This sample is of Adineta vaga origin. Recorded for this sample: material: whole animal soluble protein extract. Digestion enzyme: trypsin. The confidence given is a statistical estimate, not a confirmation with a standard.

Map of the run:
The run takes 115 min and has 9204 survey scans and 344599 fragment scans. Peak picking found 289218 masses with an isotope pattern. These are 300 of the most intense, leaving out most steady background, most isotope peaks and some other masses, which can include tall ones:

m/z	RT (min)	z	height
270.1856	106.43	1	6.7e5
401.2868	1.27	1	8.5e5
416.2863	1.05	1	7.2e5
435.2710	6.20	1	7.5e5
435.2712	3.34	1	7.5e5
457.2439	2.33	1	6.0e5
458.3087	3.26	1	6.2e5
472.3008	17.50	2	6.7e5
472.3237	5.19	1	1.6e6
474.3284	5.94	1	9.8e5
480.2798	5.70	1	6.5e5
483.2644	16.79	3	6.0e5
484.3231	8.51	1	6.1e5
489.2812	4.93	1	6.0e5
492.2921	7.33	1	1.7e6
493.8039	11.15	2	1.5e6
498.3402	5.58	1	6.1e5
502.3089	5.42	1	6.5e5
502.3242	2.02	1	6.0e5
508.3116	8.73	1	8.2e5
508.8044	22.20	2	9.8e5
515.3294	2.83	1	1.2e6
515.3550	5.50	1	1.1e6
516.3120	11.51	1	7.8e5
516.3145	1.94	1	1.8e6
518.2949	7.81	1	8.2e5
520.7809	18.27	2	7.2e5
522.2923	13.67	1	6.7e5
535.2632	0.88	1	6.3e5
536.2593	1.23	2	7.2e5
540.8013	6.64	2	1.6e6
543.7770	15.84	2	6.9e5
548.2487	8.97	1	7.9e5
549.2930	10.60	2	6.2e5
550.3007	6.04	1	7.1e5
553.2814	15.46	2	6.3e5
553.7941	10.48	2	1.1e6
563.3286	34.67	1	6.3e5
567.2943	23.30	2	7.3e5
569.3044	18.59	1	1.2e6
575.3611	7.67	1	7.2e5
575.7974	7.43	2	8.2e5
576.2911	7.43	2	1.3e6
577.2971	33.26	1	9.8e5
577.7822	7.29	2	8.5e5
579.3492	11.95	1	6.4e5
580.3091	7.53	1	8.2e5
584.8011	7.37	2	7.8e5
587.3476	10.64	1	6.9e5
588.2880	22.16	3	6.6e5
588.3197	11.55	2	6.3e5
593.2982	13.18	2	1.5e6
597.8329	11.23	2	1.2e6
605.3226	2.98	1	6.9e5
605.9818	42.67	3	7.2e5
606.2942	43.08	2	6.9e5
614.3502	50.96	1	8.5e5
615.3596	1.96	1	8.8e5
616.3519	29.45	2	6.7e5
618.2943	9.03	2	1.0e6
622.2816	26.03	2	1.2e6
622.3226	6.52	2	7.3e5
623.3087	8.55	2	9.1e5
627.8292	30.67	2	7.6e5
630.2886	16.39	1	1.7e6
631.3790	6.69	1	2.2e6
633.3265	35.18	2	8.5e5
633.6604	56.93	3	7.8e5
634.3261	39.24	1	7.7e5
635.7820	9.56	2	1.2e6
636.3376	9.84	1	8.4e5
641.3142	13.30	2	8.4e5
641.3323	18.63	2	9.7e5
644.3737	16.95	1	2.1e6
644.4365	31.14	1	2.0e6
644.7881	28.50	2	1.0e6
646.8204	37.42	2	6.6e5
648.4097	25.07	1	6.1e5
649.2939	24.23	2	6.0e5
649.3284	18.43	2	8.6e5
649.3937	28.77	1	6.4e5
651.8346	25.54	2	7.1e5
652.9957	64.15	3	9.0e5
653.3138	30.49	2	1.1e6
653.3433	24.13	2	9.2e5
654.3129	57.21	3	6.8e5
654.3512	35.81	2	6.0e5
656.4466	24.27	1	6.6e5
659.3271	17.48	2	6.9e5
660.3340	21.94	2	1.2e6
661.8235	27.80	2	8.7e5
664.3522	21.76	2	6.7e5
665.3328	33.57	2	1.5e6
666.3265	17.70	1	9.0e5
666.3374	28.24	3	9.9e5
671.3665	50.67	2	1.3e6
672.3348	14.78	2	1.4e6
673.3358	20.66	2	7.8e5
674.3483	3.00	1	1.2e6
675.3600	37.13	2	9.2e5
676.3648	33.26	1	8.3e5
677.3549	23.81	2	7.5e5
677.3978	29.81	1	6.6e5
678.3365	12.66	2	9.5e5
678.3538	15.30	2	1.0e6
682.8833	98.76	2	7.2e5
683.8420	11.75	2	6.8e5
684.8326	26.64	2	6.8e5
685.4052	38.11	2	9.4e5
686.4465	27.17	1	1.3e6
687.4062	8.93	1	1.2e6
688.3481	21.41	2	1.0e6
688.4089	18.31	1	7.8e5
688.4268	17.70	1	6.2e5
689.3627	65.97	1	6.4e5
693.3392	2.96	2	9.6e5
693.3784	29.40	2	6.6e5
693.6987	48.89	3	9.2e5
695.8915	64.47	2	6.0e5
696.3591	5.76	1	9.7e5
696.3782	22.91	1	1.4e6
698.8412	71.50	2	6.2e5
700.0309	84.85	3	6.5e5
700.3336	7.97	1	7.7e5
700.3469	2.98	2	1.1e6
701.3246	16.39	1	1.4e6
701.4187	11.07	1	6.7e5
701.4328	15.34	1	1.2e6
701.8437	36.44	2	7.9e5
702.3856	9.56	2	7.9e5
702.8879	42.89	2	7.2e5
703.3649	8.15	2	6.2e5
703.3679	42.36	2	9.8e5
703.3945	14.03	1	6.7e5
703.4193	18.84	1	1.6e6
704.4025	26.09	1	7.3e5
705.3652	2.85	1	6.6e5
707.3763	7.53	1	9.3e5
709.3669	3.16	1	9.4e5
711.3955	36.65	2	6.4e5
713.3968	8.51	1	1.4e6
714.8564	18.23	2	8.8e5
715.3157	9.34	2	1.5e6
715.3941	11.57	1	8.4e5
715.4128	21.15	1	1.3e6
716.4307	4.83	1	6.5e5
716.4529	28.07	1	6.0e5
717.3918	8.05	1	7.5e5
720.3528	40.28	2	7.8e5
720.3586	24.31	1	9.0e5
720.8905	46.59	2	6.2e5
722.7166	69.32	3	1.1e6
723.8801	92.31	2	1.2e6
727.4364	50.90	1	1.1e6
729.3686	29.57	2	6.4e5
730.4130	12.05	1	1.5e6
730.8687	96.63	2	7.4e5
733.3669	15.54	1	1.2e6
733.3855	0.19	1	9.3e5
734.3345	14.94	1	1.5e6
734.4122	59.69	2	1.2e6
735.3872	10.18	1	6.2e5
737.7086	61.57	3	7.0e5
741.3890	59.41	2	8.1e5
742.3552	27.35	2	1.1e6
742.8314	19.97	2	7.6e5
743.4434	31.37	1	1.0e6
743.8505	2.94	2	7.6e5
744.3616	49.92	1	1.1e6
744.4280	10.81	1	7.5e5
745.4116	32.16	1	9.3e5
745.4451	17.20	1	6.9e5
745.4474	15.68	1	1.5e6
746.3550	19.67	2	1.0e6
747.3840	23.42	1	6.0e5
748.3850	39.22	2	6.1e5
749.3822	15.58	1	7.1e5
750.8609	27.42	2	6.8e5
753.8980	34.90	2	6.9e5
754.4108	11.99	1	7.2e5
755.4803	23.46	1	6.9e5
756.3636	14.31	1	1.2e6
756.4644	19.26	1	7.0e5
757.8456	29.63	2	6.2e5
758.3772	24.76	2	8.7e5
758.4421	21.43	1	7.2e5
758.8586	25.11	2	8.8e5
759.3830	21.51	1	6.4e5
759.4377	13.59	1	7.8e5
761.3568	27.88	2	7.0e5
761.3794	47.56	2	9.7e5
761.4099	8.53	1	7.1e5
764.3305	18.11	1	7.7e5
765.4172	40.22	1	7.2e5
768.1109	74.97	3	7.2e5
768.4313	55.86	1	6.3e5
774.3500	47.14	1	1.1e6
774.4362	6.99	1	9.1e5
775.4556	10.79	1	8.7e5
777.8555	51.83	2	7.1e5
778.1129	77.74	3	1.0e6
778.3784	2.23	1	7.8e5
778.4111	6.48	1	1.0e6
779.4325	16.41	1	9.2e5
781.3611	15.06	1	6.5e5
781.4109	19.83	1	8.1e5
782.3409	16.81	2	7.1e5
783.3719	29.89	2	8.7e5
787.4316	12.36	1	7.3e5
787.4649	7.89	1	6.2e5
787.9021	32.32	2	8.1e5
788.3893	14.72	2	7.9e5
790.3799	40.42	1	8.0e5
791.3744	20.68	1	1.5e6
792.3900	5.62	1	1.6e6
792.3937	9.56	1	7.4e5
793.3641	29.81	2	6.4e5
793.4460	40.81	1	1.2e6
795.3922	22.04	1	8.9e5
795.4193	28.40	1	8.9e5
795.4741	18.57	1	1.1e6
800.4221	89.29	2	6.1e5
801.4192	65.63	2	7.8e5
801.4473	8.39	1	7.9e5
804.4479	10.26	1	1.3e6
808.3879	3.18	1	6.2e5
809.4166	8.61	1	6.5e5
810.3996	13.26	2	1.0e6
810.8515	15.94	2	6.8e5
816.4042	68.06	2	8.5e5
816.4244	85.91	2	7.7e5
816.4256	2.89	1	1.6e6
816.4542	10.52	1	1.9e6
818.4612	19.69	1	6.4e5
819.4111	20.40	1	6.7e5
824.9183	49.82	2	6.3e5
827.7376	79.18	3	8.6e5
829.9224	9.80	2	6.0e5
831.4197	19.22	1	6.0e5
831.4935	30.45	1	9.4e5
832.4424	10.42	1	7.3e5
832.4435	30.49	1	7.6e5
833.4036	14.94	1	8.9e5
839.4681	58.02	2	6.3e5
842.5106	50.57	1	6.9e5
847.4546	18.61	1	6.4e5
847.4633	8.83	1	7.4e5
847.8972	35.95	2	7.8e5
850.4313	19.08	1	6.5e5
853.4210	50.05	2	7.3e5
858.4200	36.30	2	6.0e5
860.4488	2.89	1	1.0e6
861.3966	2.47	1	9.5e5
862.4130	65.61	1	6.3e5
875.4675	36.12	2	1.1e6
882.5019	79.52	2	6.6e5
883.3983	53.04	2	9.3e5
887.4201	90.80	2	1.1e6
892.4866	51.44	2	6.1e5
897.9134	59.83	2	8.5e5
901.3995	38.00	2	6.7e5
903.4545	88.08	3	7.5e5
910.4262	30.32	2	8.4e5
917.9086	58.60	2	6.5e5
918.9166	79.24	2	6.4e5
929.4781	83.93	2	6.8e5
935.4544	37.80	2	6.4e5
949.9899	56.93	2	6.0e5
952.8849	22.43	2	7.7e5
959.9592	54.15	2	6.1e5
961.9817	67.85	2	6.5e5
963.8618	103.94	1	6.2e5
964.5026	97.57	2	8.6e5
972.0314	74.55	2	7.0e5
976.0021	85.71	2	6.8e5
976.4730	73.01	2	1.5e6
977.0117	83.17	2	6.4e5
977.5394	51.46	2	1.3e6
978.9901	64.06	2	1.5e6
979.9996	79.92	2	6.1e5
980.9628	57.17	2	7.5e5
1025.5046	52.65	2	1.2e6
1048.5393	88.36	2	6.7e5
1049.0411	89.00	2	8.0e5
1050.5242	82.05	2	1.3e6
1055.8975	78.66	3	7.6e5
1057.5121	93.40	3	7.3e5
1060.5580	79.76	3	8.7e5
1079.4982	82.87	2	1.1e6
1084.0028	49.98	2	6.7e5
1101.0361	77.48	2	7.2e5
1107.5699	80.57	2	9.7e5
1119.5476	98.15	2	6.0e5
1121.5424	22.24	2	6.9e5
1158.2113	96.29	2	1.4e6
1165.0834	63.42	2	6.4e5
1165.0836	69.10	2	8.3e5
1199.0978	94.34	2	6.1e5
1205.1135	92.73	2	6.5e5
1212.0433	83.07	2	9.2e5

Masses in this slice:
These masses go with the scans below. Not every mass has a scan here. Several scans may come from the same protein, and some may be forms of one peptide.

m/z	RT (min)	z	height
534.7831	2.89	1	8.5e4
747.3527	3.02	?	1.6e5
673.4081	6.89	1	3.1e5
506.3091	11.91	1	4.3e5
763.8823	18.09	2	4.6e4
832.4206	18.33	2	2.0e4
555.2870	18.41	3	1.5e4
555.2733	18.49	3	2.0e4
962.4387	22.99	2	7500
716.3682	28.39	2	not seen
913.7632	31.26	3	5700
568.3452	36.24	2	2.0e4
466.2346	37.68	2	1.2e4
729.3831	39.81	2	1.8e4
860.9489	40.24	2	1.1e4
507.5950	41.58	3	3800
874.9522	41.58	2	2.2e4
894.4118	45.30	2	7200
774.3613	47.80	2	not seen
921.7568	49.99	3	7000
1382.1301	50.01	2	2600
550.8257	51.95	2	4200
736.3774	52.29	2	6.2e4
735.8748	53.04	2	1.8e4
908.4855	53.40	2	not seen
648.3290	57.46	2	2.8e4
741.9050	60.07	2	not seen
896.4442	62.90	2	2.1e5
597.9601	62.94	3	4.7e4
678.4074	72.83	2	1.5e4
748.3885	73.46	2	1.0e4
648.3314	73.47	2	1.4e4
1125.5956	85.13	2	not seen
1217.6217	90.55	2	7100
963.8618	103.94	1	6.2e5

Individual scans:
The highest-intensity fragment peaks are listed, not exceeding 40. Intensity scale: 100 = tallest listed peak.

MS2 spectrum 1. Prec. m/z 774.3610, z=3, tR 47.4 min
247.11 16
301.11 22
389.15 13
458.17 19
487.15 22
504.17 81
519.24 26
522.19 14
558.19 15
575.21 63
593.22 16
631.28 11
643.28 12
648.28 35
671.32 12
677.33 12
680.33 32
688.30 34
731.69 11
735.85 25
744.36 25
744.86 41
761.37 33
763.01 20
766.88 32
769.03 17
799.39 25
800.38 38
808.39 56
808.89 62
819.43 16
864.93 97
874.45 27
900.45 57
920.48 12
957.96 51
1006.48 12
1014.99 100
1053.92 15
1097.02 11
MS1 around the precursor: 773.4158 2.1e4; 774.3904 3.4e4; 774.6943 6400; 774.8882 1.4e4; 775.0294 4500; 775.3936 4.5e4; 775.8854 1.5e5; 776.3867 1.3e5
Matched peaks: y(4) (519.24), y(5) (648.28), y(6) (761.37), y(7) (874.45), y(12)^2 (680.33), y(13)^2 (744.36), y(14)^2 (808.39), y(15)^2 (864.93), y(16)^2 (900.45), y(17)^2 (957.96), y(18)^2 (1014.99), b(4) (522.19), b(5) (593.22), y(12)-H2O^2 (671.32), y(13)-NH3^2 (735.85), y(14)-H2O^2 (799.39), y(18)-NH3^2 (1006.48), b(3)-H2O (389.15), b(4)-H2O (504.17), b(5)-H2O (575.21), b(6)-H2O (688.30), y(13)^2 M+1 (744.86), y(14)^2 M+1 (808.89)
Candidates, best first:
1. EYNDALQQGHGAYLLEQDEK (0.99)

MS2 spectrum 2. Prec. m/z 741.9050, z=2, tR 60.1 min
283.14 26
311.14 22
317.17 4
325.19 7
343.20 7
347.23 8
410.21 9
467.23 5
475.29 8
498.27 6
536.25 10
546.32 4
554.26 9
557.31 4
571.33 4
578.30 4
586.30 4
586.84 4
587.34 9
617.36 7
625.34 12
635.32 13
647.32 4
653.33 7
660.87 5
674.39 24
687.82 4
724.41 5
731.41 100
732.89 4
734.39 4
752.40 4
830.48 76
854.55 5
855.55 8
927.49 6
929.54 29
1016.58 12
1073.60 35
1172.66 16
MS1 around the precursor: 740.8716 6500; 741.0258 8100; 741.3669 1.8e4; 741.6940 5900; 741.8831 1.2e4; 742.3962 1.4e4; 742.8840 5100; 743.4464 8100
Matched peaks: y(3) (347.23), y(5) (475.29), y(6) (546.32), y(7) (617.36), y(8) (674.39), y(9) (731.41), y(10) (830.48), y(11) (929.54), y(12) (1016.58), y(13) (1073.60), y(14) (1172.66), y(14)^2 (586.84), b(2) (311.14), b(3) (410.21), b(4) (467.23), b(5) (554.26), b(6) (653.33), b(7) (752.40), b(5)-H2O (536.25), b(6)-H2O (635.32), b(7)-H2O (734.39), a(2) (283.14), a(6) (625.34), a(7) (724.41), precursor-H2O^2 (732.89), internal VGSV (343.20)
Candidates, best first:
1. YFVGSVVGGAAGALSK (0.99)

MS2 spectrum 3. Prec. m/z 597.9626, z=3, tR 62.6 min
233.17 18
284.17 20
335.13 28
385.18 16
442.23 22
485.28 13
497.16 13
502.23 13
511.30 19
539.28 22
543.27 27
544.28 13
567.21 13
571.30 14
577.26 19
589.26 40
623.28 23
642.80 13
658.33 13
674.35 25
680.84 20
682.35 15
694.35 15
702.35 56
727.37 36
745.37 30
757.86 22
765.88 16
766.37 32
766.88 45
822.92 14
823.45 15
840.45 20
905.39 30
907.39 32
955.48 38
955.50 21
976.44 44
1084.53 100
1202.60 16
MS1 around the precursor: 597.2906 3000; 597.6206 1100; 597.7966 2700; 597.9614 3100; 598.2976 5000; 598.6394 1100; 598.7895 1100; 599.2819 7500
Matched peaks: y(6) (727.37), y(7) (840.45), y(8) (955.48), y(9) (1084.53), y(11)^2 (680.84), y(13)^2 (766.37), y(14)^2 (822.92), y(7)-NH3 (823.45), b(13)-H2O^2 (757.86), a(2) (233.17), internal GNY (335.13), y(13)^2 M+1 (766.88)
Candidates, best first:
1. FLGNYIEDIDSHQLK (0.90)

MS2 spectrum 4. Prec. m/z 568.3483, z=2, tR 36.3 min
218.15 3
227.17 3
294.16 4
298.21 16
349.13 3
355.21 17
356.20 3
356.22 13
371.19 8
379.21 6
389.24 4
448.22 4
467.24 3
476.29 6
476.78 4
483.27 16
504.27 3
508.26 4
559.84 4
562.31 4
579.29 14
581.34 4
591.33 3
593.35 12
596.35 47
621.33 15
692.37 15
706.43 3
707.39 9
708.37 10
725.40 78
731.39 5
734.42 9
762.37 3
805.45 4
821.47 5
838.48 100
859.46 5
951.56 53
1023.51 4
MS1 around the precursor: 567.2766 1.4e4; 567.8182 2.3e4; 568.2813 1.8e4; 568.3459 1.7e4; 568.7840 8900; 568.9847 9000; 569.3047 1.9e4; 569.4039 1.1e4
Matched peaks: y(2) (218.15), y(3) (355.21), y(4) (483.27), y(5) (596.35), y(6) (725.40), y(7) (838.48), y(8) (951.56), y(8)^2 (476.29), b(3) (298.21), y(6)-H2O (707.39), y(6)-NH3 (708.37), precursor-NH3^2 (559.84), internal ELQ (371.19), internal LQH (379.21)
Candidates, best first:
1. ALILELQHAK (0.99)

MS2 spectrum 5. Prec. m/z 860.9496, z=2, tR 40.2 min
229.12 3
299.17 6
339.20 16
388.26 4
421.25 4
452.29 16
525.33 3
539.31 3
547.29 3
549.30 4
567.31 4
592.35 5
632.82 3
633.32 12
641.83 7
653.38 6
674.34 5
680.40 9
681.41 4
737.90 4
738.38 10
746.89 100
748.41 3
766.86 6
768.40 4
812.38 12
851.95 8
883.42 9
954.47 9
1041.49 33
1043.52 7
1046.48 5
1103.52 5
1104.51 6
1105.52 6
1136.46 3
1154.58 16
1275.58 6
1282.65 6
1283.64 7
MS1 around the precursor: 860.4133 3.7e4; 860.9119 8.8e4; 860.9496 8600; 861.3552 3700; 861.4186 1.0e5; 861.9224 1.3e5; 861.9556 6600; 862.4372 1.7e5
Matched peaks: y(3) (388.26), y(5) (653.38), y(6) (768.40), y(7) (883.42), y(8) (954.47), y(9) (1041.49), y(10) (1154.58), y(11) (1282.65), y(11)^2 (641.83), y(13)^2 (746.89), b(2) (229.12), b(5) (567.31), b(6) (680.40), y(11)-H2O^2 (632.82), y(11)-NH3^2 (633.32), y(13)-H2O^2 (737.90), y(13)-NH3^2 (738.38), b(4)-H2O (421.25), b(5)-H2O (549.30), precursor-H2O^2 (851.95), internal PIQ (339.20), internal PIQI (452.29), y(11) M+1 (1283.64)
Candidates, best first:
1. EVPIQISADDQHLQK (0.99)

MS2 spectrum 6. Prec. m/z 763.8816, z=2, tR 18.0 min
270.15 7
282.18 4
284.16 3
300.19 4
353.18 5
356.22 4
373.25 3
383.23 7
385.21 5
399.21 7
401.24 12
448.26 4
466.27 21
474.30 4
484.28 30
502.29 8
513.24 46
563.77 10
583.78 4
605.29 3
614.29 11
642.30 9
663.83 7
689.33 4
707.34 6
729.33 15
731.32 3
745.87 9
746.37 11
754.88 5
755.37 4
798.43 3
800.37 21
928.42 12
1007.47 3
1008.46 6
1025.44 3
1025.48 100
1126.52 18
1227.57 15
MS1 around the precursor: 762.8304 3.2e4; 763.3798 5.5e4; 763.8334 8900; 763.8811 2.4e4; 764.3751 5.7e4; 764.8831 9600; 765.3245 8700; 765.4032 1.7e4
Matched peaks: y(3) (399.21), y(5) (642.30), y(6) (729.33), y(7) (800.37), y(8) (928.42), y(9) (1025.48), y(9)^2 (513.24), y(10) (1126.52), y(10)^2 (563.77), y(11) (1227.57), y(11)^2 (614.29), y(12)^2 (663.83), y(13)^2 (707.34), b(3) (300.19), b(4) (401.24), b(5) (502.29), b(8) (798.43), y(9)-H2O (1007.47), y(9)-NH3 (1008.46), y(11)-H2O^2 (605.29), b(3)-H2O (282.18), b(4)-H2O (383.23), b(5)-H2O (484.28), a(4) (373.25), a(5) (474.30), precursor-H2O^2 (754.88), precursor-NH3^2 (755.37)
Candidates, best first:
1. LSVTTPQASQDSHR (0.75)

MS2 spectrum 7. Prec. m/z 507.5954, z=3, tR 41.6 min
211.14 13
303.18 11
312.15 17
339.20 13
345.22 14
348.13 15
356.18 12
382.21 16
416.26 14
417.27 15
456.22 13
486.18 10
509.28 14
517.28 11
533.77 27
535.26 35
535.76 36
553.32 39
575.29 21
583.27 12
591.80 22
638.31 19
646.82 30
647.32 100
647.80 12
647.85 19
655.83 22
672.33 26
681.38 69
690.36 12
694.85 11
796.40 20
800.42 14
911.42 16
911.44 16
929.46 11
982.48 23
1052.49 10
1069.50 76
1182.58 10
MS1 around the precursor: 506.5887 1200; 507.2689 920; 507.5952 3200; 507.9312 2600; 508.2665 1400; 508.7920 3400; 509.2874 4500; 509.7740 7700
Matched peaks: y(2) (303.18), y(3) (416.26), y(4) (553.32), y(5) (681.38), y(6) (796.40), y(7) (911.42), y(7)^2 (456.22), y(8) (982.48), y(9) (1069.50), y(9)^2 (535.26), y(10) (1182.58), y(10)^2 (591.80), y(11)^2 (655.83), b(2) (211.14), b(3) (339.20), y(9)-NH3 (1052.49), y(10)-NH3^2 (583.27), y(11)-H2O^2 (646.82), y(11)-NH3^2 (647.32), y(9)^2 M+1 (535.76)
Candidates, best first:
1. PIQISADDQHLQR (0.99)

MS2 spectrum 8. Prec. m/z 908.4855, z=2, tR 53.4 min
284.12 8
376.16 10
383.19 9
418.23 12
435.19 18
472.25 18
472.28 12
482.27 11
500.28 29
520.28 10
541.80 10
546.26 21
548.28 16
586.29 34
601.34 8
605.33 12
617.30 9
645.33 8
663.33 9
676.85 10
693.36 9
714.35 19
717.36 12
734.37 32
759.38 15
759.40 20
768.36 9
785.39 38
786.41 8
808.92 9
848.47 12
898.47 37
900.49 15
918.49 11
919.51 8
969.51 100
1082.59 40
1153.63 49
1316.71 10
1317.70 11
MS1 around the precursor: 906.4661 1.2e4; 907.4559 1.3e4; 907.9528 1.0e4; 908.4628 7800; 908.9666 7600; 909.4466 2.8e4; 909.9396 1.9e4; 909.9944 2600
Matched peaks: y(4) (472.25), y(5) (586.29), y(6) (714.35), y(7) (785.39), y(8) (898.47), y(9) (969.51), y(10) (1082.59), y(10)^2 (541.80), y(11) (1153.63), y(12) (1316.71), b(5) (500.28), b(6) (663.33), b(7) (734.37), b(9) (918.49), y(7)-NH3 (768.36), b(5)-H2O (482.27), b(6)-H2O (645.33), b(9)-H2O (900.49), a(5) (472.28), y(12) M+1 (1317.70)
Candidates, best first:
1. TVVAEYAIALAQNHSTK (0.99)

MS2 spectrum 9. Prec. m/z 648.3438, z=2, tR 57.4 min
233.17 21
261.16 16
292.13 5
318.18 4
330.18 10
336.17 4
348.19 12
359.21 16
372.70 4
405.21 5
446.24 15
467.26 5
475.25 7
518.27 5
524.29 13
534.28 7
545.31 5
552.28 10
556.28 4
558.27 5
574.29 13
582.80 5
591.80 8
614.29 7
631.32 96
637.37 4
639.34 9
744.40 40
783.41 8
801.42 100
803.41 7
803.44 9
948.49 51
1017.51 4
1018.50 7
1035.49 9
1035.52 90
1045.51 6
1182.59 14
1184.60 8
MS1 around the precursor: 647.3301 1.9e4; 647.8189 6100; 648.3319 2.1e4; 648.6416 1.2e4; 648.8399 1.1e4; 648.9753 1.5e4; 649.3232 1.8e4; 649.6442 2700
Matched peaks: y(3) (359.21), y(4) (446.24), y(5) (574.29), y(6) (631.32), y(7) (744.40), y(7)^2 (372.70), y(8) (801.42), y(9) (948.49), y(10) (1035.52), y(10)^2 (518.27), y(11) (1182.59), y(11)^2 (591.80), b(2) (261.16), b(3) (348.19), b(5) (552.28), y(5)-H2O (556.28), y(6)-NH3 (614.29), y(8)-H2O (783.41), y(10)-NH3 (1018.50), y(11)-H2O^2 (582.80), b(3)-H2O (330.18), b(5)-H2O (534.28), b(10)-NH3 (1017.51), a(2) (233.17), a(5) (524.29), precursor-H2O^2 (639.34), internal SFG (292.13), internal FGL (318.18)
Candidates, best first:
1. IFSFGLGQSPSR (0.99)

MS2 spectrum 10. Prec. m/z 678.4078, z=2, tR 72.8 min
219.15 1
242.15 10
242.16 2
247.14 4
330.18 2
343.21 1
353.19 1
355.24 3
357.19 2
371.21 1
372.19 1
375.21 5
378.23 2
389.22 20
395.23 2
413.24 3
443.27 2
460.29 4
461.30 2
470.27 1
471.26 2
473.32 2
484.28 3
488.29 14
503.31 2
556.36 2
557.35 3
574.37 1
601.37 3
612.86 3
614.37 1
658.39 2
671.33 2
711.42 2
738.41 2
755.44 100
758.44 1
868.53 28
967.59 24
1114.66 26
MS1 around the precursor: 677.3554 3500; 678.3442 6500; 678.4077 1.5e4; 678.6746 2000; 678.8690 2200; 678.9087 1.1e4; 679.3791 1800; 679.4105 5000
Matched peaks: y(3) (343.21), y(5) (557.35), y(6) (658.39), y(7) (755.44), y(7)^2 (378.23), y(8) (868.53), y(9) (967.59), y(10) (1114.66), b(2) (242.15), b(3) (389.22), b(4) (488.29), b(5) (601.37), y(7)-NH3 (738.41), y(11)-H2O^2 (612.86), b(3)-H2O (371.21), b(3)-NH3 (372.19), b(4)-H2O (470.27), b(4)-NH3 (471.26), a(4) (460.29), internal FV-CO (219.15), internal FV (247.14), internal QFV (375.21), internal IPTT (413.24), internal PTTIA (484.28)
Candidates, best first:
1. IQFVIPTTIAPR (0.95)

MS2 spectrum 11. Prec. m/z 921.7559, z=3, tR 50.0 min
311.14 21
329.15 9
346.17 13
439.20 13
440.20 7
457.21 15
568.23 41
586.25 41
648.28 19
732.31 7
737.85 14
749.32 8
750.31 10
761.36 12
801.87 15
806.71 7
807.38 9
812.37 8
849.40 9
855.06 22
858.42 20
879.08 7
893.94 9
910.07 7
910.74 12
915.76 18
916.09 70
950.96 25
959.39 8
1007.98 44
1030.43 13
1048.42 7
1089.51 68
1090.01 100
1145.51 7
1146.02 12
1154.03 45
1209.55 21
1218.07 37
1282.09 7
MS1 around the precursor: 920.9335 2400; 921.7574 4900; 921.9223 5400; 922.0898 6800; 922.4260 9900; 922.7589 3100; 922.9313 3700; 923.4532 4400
Matched peaks: y(5) (648.28), y(6) (761.36), y(13)^2 (737.85), y(14)^2 (801.87), y(15)^2 (858.42), y(16)^2 (893.94), y(17)^2 (950.96), y(18)^2 (1007.98), y(19)^2 (1089.51), y(20)^2 (1154.03), y(21)^2 (1218.07), y(21)^3 (812.37), y(22)^2 (1282.09), y(22)^3 (855.06), b(3) (329.15), b(4) (457.21), b(5) (586.25), b(6) (749.32), b(9) (1048.42), y(20)-NH3^2 (1145.51), y(21)-NH3^2 (1209.55), b(3)-H2O (311.14), b(4)-H2O (439.20), b(5)-H2O (568.23), b(8)-H2O (959.39), b(9)-H2O (1030.43), precursor-H2O^3 (915.76), precursor-NH3^3 (916.09), y(19)^2 M+1 (1090.01), y(20)-NH3^2 M+1 (1146.02)
Candidates, best first:
1. EAQQEYNNALQDGHGAYLLEQDEK (0.99)

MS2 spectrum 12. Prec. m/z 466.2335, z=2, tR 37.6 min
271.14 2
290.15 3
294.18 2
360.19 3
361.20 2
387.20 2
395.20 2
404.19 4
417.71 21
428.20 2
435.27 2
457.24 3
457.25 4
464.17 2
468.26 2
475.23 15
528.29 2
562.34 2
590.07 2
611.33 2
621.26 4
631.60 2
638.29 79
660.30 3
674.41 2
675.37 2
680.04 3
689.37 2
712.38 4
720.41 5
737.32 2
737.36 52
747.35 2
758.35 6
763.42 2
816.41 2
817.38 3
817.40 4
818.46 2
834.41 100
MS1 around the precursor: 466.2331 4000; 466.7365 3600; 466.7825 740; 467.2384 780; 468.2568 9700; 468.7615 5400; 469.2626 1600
Matched peaks: y(2) (290.15), y(3) (404.19), y(4) (475.23), y(5) (638.29), y(6) (737.36), y(7) (834.41), y(7)^2 (417.71), b(3) (294.18), b(4) (457.25), b(5) (528.29), y(5)-NH3 (621.26), y(7)-H2O (816.41), y(7)-NH3 (817.38), precursor-H2O^2 (457.24), internal PVY (360.19), internal PVYAND (660.30)
Candidates, best first:
1. PPVYANDR (0.99)

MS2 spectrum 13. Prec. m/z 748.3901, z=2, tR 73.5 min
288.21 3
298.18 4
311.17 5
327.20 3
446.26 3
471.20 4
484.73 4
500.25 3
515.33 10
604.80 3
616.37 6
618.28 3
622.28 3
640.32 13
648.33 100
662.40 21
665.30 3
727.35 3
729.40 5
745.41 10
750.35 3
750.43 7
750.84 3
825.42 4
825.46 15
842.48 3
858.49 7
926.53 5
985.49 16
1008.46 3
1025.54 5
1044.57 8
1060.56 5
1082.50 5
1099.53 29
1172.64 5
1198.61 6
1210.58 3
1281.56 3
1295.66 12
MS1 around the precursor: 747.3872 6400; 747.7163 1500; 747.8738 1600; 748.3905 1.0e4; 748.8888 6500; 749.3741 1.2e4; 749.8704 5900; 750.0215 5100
Matched peaks: y(2) (288.21), y(4) (515.33), y(5) (662.40), y(6) (825.46), y(7) (985.49), y(8) (1099.53), y(9) (1198.61), y(10) (1295.66), y(10)^2 (648.33), b(3) (298.18), y(7)-NH3^2 (484.73), y(8)-NH3 (1082.50), internal PVN (311.17), internal PVNC[Carbamidomethyl] (471.20)
Candidates, best first:
1. SLPVNC[Carbamidomethyl]YFNIIR (0.99)

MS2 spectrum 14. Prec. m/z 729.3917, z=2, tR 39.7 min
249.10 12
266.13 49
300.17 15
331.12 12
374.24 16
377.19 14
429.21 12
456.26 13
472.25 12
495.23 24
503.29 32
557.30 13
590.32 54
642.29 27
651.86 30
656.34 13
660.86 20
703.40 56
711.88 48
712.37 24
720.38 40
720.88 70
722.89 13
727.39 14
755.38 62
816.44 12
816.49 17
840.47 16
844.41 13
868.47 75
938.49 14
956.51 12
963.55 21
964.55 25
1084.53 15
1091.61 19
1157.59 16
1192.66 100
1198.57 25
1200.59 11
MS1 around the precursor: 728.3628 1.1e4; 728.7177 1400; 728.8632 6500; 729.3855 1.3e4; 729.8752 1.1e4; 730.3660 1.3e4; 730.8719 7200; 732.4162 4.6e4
Matched peaks: y(3) (374.24), y(4) (503.29), y(5) (590.32), y(6) (703.40), y(7) (816.49), y(8) (963.55), y(9) (1091.61), y(10) (1192.66), y(11)^2 (660.86), b(2) (266.13), b(4) (495.23), b(5) (642.29), b(6) (755.38), b(7) (868.47), b(9) (1084.53), b(10) (1198.57), b(11)^2 (656.34), y(11)-H2O^2 (651.86), b(2)-NH3 (249.10), b(8)-NH3 (938.49), a(6) (727.39), a(7) (840.47), precursor-H2O^2 (720.38), precursor-NH3^2 (720.88), internal SEN (331.12), internal TQF (377.19), y(8) M+1 (964.55)
Candidates, best first:
1. HQTQFLLSENLK (0.99)

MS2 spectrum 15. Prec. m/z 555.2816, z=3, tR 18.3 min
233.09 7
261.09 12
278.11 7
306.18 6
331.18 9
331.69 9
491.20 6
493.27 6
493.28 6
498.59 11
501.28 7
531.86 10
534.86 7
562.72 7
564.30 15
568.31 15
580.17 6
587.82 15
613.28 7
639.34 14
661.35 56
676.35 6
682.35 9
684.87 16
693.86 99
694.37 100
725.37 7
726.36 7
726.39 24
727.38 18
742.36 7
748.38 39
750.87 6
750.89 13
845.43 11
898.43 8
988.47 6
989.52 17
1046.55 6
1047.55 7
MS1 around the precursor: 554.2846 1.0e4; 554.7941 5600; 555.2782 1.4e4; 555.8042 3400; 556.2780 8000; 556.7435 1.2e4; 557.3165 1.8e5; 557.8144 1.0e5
Matched peaks: y(5) (493.27), y(6) (564.30), y(7) (661.35), y(7)^2 (331.18), y(8) (748.38), y(11) (989.52), y(12) (1046.55), y(13)^2 (587.82), y(15)^2 (693.86), y(16)^2 (750.89), b(2) (278.11), b(8) (845.43), y(15)-H2O^2 (684.87), y(16)-NH3^2 (742.36), b(2)-NH3 (261.09), b(9)-H2O (898.43), internal PDKGGL (568.31), y(15)^2 M+1 (694.37), y(12) M+1 (1047.55)
Candidates, best first:
1. YNPDKGGLASPAGTTSK (0.99)

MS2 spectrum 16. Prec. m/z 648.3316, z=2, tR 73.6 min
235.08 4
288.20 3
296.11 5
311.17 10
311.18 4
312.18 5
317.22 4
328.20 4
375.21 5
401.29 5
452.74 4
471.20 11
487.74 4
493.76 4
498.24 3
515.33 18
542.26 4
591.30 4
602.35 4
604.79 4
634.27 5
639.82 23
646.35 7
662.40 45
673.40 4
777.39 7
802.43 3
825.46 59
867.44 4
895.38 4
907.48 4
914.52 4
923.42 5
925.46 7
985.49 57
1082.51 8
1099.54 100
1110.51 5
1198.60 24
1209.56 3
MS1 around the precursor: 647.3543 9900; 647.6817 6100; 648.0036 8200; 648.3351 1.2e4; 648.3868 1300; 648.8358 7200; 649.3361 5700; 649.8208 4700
Against scan 13, this peptide measures about 200.12 Da lighter. Shared peaks include that scan's y(2), y(4), y(5), y(6), y(7), y(8) and y(9).
Matched peaks: y(2) (288.20), y(3) (401.29), y(4) (515.33), y(5) (662.40), y(6) (825.46), y(7) (985.49), y(8) (1099.54), y(9) (1198.60), b(3) (311.17), b(4) (471.20), b(5) (634.27), b(7) (895.38), y(8)-NH3 (1082.51), y(9)-NH3^2 (591.30), precursor-NH3^2 (639.82)
Candidates, best first:
1. PVNC[Carbamidomethyl]YFNIIR (0.99)

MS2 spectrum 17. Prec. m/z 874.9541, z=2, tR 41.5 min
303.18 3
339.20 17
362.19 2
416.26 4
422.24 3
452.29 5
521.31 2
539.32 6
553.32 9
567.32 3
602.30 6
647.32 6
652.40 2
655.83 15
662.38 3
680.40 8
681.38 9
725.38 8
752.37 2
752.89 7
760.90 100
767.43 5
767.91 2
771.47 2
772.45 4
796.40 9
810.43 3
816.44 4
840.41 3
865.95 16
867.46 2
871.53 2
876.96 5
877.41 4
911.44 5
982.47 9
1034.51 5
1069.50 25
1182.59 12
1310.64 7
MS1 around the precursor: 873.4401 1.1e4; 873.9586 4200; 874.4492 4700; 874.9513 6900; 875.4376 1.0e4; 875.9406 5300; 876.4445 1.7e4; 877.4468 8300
Relative to scan 7, this peptide measures about 228.13 Da heavier. The two peak together, so the shorter may have broken off the longer in the ion source. The peaks in common include that scan's y(4), y(5), y(6), y(7), y(8), y(9), y(10) and y(11)^2.
Matched peaks: y(2) (303.18), y(3) (416.26), y(4) (553.32), y(5) (681.38), y(6) (796.40), y(7) (911.44), y(8) (982.47), y(9) (1069.50), y(10) (1182.59), y(11) (1310.64), y(11)^2 (655.83), y(13)^2 (760.90), y(14)^2 (810.43), b(5) (567.32), b(6) (680.40), b(7) (767.43), y(11)-NH3^2 (647.32), y(13)-NH3^2 (752.37), b(6)-H2O (662.38), a(5) (539.32), a(6) (652.40), precursor-H2O^2 (865.95), internal PIQ (339.20), internal PIQI (452.29)
Candidates, best first:
1. EVPIQISADDQHLQR (0.99)

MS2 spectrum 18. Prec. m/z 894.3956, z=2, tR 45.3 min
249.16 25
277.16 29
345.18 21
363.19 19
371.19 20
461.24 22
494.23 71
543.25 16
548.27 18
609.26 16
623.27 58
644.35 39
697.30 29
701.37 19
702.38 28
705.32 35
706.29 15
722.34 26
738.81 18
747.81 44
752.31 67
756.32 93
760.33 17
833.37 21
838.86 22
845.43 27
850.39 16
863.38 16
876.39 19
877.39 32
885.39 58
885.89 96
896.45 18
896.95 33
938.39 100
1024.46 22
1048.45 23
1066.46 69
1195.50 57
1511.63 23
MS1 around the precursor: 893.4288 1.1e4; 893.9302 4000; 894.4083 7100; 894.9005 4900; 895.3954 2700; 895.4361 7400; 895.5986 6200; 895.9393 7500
Matched peaks: y(3) (363.19), y(4) (494.23), y(5) (623.27), y(6) (752.31), y(7) (938.39), y(8) (1066.46), y(9) (1195.50), y(12) (1511.63), y(12)^2 (756.32), b(2) (277.16), b(6) (722.34), b(7) (850.39), y(3)-H2O (345.18), y(8)-H2O (1048.45), y(12)-NH3^2 (747.81), b(4)-H2O (461.24), b(6)-NH3 (705.32), b(7)-NH3 (833.37), a(2) (249.16), precursor-H2O^2 (885.39), precursor-NH3^2 (885.89)
Candidates, best first:
1. LYTTNEQWEEMESK (0.99)

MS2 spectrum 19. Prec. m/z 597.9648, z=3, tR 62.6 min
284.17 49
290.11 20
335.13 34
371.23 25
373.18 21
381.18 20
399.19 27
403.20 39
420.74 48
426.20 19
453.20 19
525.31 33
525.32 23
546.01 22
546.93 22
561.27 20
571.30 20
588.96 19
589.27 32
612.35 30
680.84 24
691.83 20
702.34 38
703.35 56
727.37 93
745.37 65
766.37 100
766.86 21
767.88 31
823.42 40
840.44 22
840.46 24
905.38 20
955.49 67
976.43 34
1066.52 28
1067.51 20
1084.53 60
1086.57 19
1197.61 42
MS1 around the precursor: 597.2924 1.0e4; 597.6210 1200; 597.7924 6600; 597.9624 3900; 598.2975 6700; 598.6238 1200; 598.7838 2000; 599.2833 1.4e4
The same precursor as scan 3 and at about the same time. The peaks in common include scan 3's y(6), y(7), y(8), y(9), y(11)^2 and y(13)^2.
Matched peaks: y(4) (525.31), y(5) (612.35), y(6) (727.37), y(7) (840.46), y(7)^2 (420.74), y(8) (955.49), y(9) (1084.53), y(10) (1197.61), y(11)^2 (680.84), y(13)^2 (766.37), b(13)^2 (766.86), y(3)-NH3 (371.23), y(7)-NH3 (823.42), y(9)-H2O (1066.52), y(9)-NH3 (1067.51), internal GNY (335.13)
Candidates, best first:
1. FLGNYIEDIDSHQLK (0.90)

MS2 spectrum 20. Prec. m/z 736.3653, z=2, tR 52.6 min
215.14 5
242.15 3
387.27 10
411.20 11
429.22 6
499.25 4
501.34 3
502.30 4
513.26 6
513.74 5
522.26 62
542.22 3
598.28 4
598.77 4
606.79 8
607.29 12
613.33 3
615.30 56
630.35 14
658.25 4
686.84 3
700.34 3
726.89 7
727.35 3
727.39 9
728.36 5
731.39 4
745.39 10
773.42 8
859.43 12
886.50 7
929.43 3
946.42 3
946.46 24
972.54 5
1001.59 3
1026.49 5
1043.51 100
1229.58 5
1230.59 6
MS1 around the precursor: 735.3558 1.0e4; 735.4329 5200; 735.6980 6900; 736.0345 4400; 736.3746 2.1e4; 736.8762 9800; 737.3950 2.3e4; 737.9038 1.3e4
Matched peaks: y(3) (387.27), y(4) (502.30), y(5) (630.35), y(6) (745.39), y(7) (859.43), y(8) (946.46), y(9) (1043.51), y(9)^2 (522.26), y(10) (1229.58), y(10)^2 (615.30), b(3) (429.22), b(6) (727.35), y(5)-NH3 (613.33), y(6)-NH3 (728.36), y(8)-NH3 (929.43), y(9)-NH3 (1026.49), y(9)-H2O^2 (513.26), y(9)-NH3^2 (513.74), y(10)-NH3^2 (606.79), b(3)-H2O (411.20), a(2) (215.14), internal PSNDQ (542.22), y(10) M+1 (1230.59)
Candidates, best first:
1. EIWPSNDQDIVR (0.99)

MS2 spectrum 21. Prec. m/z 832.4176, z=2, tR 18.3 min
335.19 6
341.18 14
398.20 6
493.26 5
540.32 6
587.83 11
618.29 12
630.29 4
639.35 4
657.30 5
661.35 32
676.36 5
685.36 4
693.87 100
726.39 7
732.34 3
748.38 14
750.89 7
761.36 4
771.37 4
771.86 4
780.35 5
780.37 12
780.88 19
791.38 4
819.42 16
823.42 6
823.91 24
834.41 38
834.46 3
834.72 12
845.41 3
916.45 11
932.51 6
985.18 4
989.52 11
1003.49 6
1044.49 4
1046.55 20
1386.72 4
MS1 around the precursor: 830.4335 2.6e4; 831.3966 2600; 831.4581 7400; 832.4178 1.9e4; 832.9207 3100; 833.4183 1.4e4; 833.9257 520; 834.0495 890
Same neutral mass as scan 15, in a different charge state and at about the same time. Shared peaks include that scan's y(5), y(7), y(8), y(11), y(12), y(13)^2, y(15)^2 and y(16)^2.
Matched peaks: y(3) (335.19), y(5) (493.26), y(7) (661.35), y(8) (748.38), y(9) (819.42), y(10) (932.51), y(11) (989.52), y(12) (1046.55), y(13)^2 (587.83), y(15) (1386.72), y(15)^2 (693.87), y(16)^2 (750.89), b(5) (618.29), b(7) (732.34), b(8) (845.41), b(9) (916.45), b(10) (1003.49), y(15)-NH3^2 (685.36), b(6)-H2O (657.30), precursor-H2O^2 (823.42), precursor-NH3^2 (823.91), internal PDK (341.18), internal PDKG (398.20)
Candidates, best first:
1. YNPDKGGLASPAGTTSK (0.99)

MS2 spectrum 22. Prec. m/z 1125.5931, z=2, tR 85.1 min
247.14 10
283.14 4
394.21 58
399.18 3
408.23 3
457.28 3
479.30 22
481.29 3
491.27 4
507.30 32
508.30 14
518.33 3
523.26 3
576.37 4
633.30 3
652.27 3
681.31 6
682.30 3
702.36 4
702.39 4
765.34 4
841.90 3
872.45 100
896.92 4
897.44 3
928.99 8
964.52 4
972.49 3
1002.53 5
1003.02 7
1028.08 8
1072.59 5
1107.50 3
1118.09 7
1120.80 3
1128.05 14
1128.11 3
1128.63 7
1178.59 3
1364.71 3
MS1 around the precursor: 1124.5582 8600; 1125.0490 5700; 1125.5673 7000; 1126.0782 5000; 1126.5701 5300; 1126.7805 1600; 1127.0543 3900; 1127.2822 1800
Matched peaks: y(6) (702.39), y(8) (964.52), y(10) (1178.59), y(12) (1364.71), y(16)^2 (872.45), y(17)^2 (928.99), y(18)^2 (1002.53), b(2) (247.14), b(3) (394.21), b(4) (507.30), b(10) (1072.59), a(4) (479.30), internal VFIP (457.28), y(18)^2 M+1 (1003.02)
Candidates, best first:
1. FVFIPPNASVDVYVGEQLQK (0.90)

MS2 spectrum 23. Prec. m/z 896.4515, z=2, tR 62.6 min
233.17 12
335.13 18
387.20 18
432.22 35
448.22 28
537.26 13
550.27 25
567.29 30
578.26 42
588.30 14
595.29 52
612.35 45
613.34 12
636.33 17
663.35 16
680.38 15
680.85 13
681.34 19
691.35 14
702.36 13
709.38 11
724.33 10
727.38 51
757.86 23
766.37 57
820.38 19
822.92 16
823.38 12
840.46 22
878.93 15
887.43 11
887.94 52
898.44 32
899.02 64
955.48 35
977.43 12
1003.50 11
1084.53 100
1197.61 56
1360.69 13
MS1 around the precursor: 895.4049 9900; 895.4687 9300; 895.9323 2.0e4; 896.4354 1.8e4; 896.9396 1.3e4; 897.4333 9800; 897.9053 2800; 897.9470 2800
The same neutral mass as scan 19, at another charge and at about the same time. The peaks in common include scan 19's y(5), y(6), y(7), y(8), y(9), y(10), y(11)^2 and y(13)^2.
Matched peaks: y(5) (612.35), y(6) (727.38), y(7) (840.46), y(8) (955.48), y(9) (1084.53), y(10) (1197.61), y(11) (1360.69), y(11)^2 (680.85), y(13)^2 (766.37), y(14)^2 (822.92), b(4) (432.22), b(5) (595.29), y(6)-H2O (709.38), b(5)-NH3 (578.26), b(6)-NH3 (691.35), b(7)-NH3 (820.38), b(13)-H2O^2 (757.86), a(2) (233.17), a(5) (567.29), precursor-H2O^2 (887.43), precursor-NH3^2 (887.94), internal LGNY (448.22), y(11)^2 M+1 (681.34)
Candidates, best first:
1. FLGNYIEDIDSHQLK (0.99)

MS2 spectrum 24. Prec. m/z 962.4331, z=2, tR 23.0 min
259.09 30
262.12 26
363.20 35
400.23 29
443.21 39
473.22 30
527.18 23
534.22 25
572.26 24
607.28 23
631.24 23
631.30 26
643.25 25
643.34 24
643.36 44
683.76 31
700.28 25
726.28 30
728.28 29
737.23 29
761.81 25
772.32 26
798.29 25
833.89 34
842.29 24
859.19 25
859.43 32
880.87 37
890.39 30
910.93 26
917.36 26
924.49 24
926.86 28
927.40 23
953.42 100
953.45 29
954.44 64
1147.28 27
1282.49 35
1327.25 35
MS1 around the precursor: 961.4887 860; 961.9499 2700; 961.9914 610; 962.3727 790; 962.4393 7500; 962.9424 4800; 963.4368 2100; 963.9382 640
Matched peaks: y(5) (643.36), y(7) (859.43), b(2) (259.09), b(5) (572.26), y(3)-NH3 (400.23), b(15)-NH3^2 (880.87), precursor-H2O^2 (953.42), internal EIEA (443.21)
Candidates, best first:
1. EEIEAYSENTDEPNRK (0.90)

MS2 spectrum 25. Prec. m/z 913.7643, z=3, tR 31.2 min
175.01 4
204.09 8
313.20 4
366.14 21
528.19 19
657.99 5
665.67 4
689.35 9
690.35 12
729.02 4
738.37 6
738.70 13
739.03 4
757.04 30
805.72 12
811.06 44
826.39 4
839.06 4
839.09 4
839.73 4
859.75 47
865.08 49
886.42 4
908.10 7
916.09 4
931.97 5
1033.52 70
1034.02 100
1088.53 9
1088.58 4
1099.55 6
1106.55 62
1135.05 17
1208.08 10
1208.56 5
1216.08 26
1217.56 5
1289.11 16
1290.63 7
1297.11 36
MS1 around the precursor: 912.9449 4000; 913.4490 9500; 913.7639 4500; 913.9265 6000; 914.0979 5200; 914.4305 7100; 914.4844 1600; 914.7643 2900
Matched peaks: -
Candidates, best first: unknown

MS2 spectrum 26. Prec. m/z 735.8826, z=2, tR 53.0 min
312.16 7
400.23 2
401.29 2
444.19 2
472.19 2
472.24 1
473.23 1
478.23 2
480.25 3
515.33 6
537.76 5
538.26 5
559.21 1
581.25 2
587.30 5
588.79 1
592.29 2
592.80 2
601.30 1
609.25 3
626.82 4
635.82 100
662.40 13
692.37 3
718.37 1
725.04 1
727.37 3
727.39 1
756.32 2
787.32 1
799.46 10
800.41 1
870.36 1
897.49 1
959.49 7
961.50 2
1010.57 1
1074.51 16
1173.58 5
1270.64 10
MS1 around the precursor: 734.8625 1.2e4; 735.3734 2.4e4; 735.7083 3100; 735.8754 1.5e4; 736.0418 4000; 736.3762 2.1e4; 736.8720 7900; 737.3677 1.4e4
Matched peaks: y(3) (401.29), y(4) (515.33), y(5) (662.40), y(6) (799.46), y(6)^2 (400.23), y(7) (959.49), y(7)^2 (480.25), y(8) (1074.51), y(8)^2 (537.76), y(9) (1173.58), y(9)^2 (587.30), y(10) (1270.64), y(10)^2 (635.82), y(11)^2 (692.37), b(10)^2 (592.29), y(10)-H2O^2 (626.82), precursor-NH3^2 (727.37), internal PVD (312.16), internal PVDC[Carbamidomethyl] (472.19), internal C[Carbamidomethyl]HFN (559.21), internal PVDC[Carbamidomethyl]H (609.25), internal PVDC[Carbamidomethyl]HF (756.32), y(8)^2 M+1 (538.26), b(10)^2 M+1 (592.80)
Candidates, best first:
1. SLPVDC[Carbamidomethyl]HFNIIR (0.99)

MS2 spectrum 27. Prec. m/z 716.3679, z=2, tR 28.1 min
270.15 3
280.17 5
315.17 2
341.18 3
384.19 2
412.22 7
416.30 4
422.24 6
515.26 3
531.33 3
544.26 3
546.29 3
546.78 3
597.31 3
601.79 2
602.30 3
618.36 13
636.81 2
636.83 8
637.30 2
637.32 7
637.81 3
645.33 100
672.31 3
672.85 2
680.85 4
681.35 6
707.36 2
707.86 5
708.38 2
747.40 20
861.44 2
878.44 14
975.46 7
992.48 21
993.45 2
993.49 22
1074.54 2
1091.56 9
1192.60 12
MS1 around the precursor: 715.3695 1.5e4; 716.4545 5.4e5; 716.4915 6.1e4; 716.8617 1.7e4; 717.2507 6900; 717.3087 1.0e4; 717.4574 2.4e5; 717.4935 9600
Matched peaks: y(3) (416.30), y(4) (531.33), y(5) (618.36), y(6) (747.40), y(7) (878.44), y(8) (992.48), y(9) (1091.56), y(10) (1192.60), y(11)^2 (645.33), y(12)^2 (680.85), b(4) (341.18), y(8)-NH3 (975.46), y(11)-NH3^2 (636.81), b(5)-H2O (422.24), precursor-H2O^2 (707.36), internal APT (270.15), internal TVN (315.17), internal PTVN (412.22), internal PTVNME (672.31), y(12)^2 M+1 (681.35), y(8) M+1 (993.49)
Candidates, best first:
1. AAPTVNMESDLKR (0.99)

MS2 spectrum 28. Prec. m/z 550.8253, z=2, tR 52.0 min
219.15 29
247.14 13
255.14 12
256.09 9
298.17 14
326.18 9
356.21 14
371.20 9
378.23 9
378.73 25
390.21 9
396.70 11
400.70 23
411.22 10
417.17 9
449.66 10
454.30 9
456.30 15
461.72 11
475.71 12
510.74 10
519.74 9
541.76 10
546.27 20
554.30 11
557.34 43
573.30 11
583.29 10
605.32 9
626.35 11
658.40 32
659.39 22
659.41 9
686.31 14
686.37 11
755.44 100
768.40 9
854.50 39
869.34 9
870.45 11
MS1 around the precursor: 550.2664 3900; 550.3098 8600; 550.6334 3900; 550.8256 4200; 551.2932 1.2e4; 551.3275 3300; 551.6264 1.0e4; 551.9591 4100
Matched peaks: y(4) (456.30), y(5) (557.34), y(6) (658.40), y(7) (755.44), y(7)^2 (378.23), y(8) (854.50), b(2) (247.14), y(2)-NH3 (255.14), y(3)-NH3 (326.18), a(2) (219.15)
Candidates, best first:
1. FVVPTTIAPR (0.90)

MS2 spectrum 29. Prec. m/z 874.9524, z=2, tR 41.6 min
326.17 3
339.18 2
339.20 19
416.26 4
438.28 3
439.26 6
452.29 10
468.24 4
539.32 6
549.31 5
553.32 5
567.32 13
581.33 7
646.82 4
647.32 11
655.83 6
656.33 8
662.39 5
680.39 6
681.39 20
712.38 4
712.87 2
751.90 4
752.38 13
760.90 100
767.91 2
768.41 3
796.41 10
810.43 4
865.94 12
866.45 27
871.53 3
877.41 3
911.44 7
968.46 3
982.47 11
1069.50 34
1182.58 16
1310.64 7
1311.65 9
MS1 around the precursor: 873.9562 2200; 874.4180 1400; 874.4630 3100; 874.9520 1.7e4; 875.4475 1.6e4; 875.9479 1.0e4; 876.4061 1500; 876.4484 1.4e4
The same precursor as scan 17 and at about the same time. Shared peaks include that scan's y(7), y(8), y(9), y(10), y(11), y(11)^2, y(13)^2 and y(14)^2.
Matched peaks: y(3) (416.26), y(4) (553.32), y(5) (681.39), y(6) (796.41), y(7) (911.44), y(8) (982.47), y(9) (1069.50), y(10) (1182.58), y(11) (1310.64), y(11)^2 (655.83), y(12)^2 (712.38), y(13)^2 (760.90), y(14)^2 (810.43), b(3) (326.17), b(4) (439.26), b(5) (567.32), b(6) (680.39), y(11)-H2O^2 (646.82), y(11)-NH3^2 (647.32), y(13)-H2O^2 (751.90), y(13)-NH3^2 (752.38), b(5)-H2O (549.31), b(6)-H2O (662.39), a(5) (539.32), precursor-H2O^2 (865.94), precursor-NH3^2 (866.45), internal PIQ (339.20), internal PIQI (452.29), y(11)^2 M+1 (656.33), y(11) M+1 (1311.65)
Candidates, best first:
1. EVPIQISADDQHLQR (0.99)

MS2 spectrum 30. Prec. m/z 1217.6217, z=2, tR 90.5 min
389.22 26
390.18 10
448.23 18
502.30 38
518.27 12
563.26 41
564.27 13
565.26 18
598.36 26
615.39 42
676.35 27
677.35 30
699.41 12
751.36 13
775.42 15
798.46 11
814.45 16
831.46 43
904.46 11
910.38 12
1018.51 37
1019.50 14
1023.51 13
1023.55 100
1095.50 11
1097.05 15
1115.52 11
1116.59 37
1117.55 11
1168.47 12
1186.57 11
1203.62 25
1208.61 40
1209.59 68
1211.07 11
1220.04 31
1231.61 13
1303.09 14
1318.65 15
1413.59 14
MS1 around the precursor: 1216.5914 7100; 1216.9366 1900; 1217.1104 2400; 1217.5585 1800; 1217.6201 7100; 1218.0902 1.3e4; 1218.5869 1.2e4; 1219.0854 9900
Matched peaks: y(3) (448.23), y(4) (563.26), y(5) (676.35), y(6) (775.42), y(18)^2 (1023.51), y(19)^2 (1097.05), b(3) (389.22), b(4) (502.30), b(5) (615.39), b(7) (831.46), b(10) (1116.59), b(11) (1203.62), b(5)-NH3 (598.36), b(6)-NH3 (699.41), b(7)-NH3 (814.45), precursor-H2O^2 (1208.61)
Candidates, best first:
1. QIFLLTDGEVSNVDKVLDIC[Carbamidomethyl]R (0.90)

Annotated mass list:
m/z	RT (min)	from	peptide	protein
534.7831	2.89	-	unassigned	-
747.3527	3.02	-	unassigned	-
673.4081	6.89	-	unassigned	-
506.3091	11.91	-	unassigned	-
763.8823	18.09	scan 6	LSVTTPQASQDSHR (uncertain)	-
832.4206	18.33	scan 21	YNPDKGGLASPAGTTSK	Uncharacterized protein (A0A813UT60)
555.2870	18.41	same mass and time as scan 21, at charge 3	YNPDKGGLASPAGTTSK	Uncharacterized protein (A0A813UT60)
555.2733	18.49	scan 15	YNPDKGGLASPAGTTSK	Uncharacterized protein (A0A813UT60)
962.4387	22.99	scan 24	EEIEAYSENTDEPNRK	Vacuolar protein sorting-associated protein (A0A815RHT1)
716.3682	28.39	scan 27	AAPTVNMESDLKR	Vacuolar protein sorting-associated protein (A0A815RHT1)
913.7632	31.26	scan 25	unassigned	-
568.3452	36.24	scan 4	ALILELQHAK	Uncharacterized protein (A0A813UT60)
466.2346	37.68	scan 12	PPVYANDR	Uncharacterized protein (A0A813UT60)
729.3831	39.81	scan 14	HQTQFLLSENLK	Vacuolar protein sorting-associated protein (A0A815RHT1)
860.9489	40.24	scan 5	EVPIQISADDQHLQK	Uncharacterized protein (A0A813UT60)
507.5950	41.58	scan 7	PIQISADDQHLQR	a variant or close relative of Uncharacterized protein (A0A813UT60)
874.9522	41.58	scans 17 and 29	EVPIQISADDQHLQR	a variant or close relative of Uncharacterized protein (A0A813UT60)
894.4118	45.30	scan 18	LYTTNEQWEEMESK	Vacuolar protein sorting-associated protein (A0A815RHT1)
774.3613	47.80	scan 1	EYNDALQQGHGAYLLEQDEK	a variant or close relative of Uncharacterized protein (A0A813UT60)
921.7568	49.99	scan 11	EAQQEYNNALQDGHGAYLLEQDEK	Uncharacterized protein (A0A813UT60)
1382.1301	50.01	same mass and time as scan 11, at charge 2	EAQQEYNNALQDGHGAYLLEQDEK	Uncharacterized protein (A0A813UT60)
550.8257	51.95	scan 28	FVVPTTIAPR	Uncharacterized protein (A0A813UT60)
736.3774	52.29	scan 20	EIWPSNDQDIVR	Uncharacterized protein (A0A813UT60)
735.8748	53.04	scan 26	SLPVDC[Carbamidomethyl]HFNIIR	a variant or close relative of Uncharacterized protein (A0A813UT60)
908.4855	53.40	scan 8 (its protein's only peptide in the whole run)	TVVAEYAIALAQNHSTK	Helicase ATP-binding domain-containing protein (A0A815PMM9) (rests on one peptide)
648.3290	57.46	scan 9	IFSFGLGQSPSR	Uncharacterized protein (A0A813UT60)
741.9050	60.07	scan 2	YFVGSVVGGAAGALSK	a variant or close relative of Vacuolar protein sorting-associated protein (A0A815RHT1)
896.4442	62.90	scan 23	FLGNYIEDIDSHQLK	Vacuolar protein sorting-associated protein (A0A815RHT1)
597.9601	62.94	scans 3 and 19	FLGNYIEDIDSHQLK	Vacuolar protein sorting-associated protein (A0A815RHT1)
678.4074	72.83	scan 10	IQFVIPTTIAPR	a variant or close relative of Uncharacterized protein (A0A813UT60)
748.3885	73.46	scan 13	SLPVNC[Carbamidomethyl]YFNIIR	a variant or close relative of Uncharacterized protein (A0A813UT60)
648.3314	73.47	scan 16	PVNC[Carbamidomethyl]YFNIIR	a variant or close relative of Uncharacterized protein (A0A813UT60)
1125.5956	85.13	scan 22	FVFIPPNASVDVYVGEQLQK	Uncharacterized protein (A0A813UT60)
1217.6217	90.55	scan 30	QIFLLTDGEVSNVDKVLDIC[Carbamidomethyl]R	a variant or close relative of Uncharacterized protein (A0A813UT60)
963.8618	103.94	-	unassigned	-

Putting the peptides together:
- Scans 1, 4, 5, 7, 9, 10, 11, 12, 13, 15, 16, 17, 20, 21, 22, 26, 28, 29 and 30: 17 peptides of Uncharacterized protein (XAT740_LOCUS4294, A0A813UT60, Adineta ricciae) or of its close relatives.
- Scans 2, 3, 14, 18, 19, 23, 24 and 27: 6 peptides of Vacuolar protein sorting-associated protein (EDS130_LOCUS41179, A0A815RHT1, Adineta ricciae) or of its close relatives.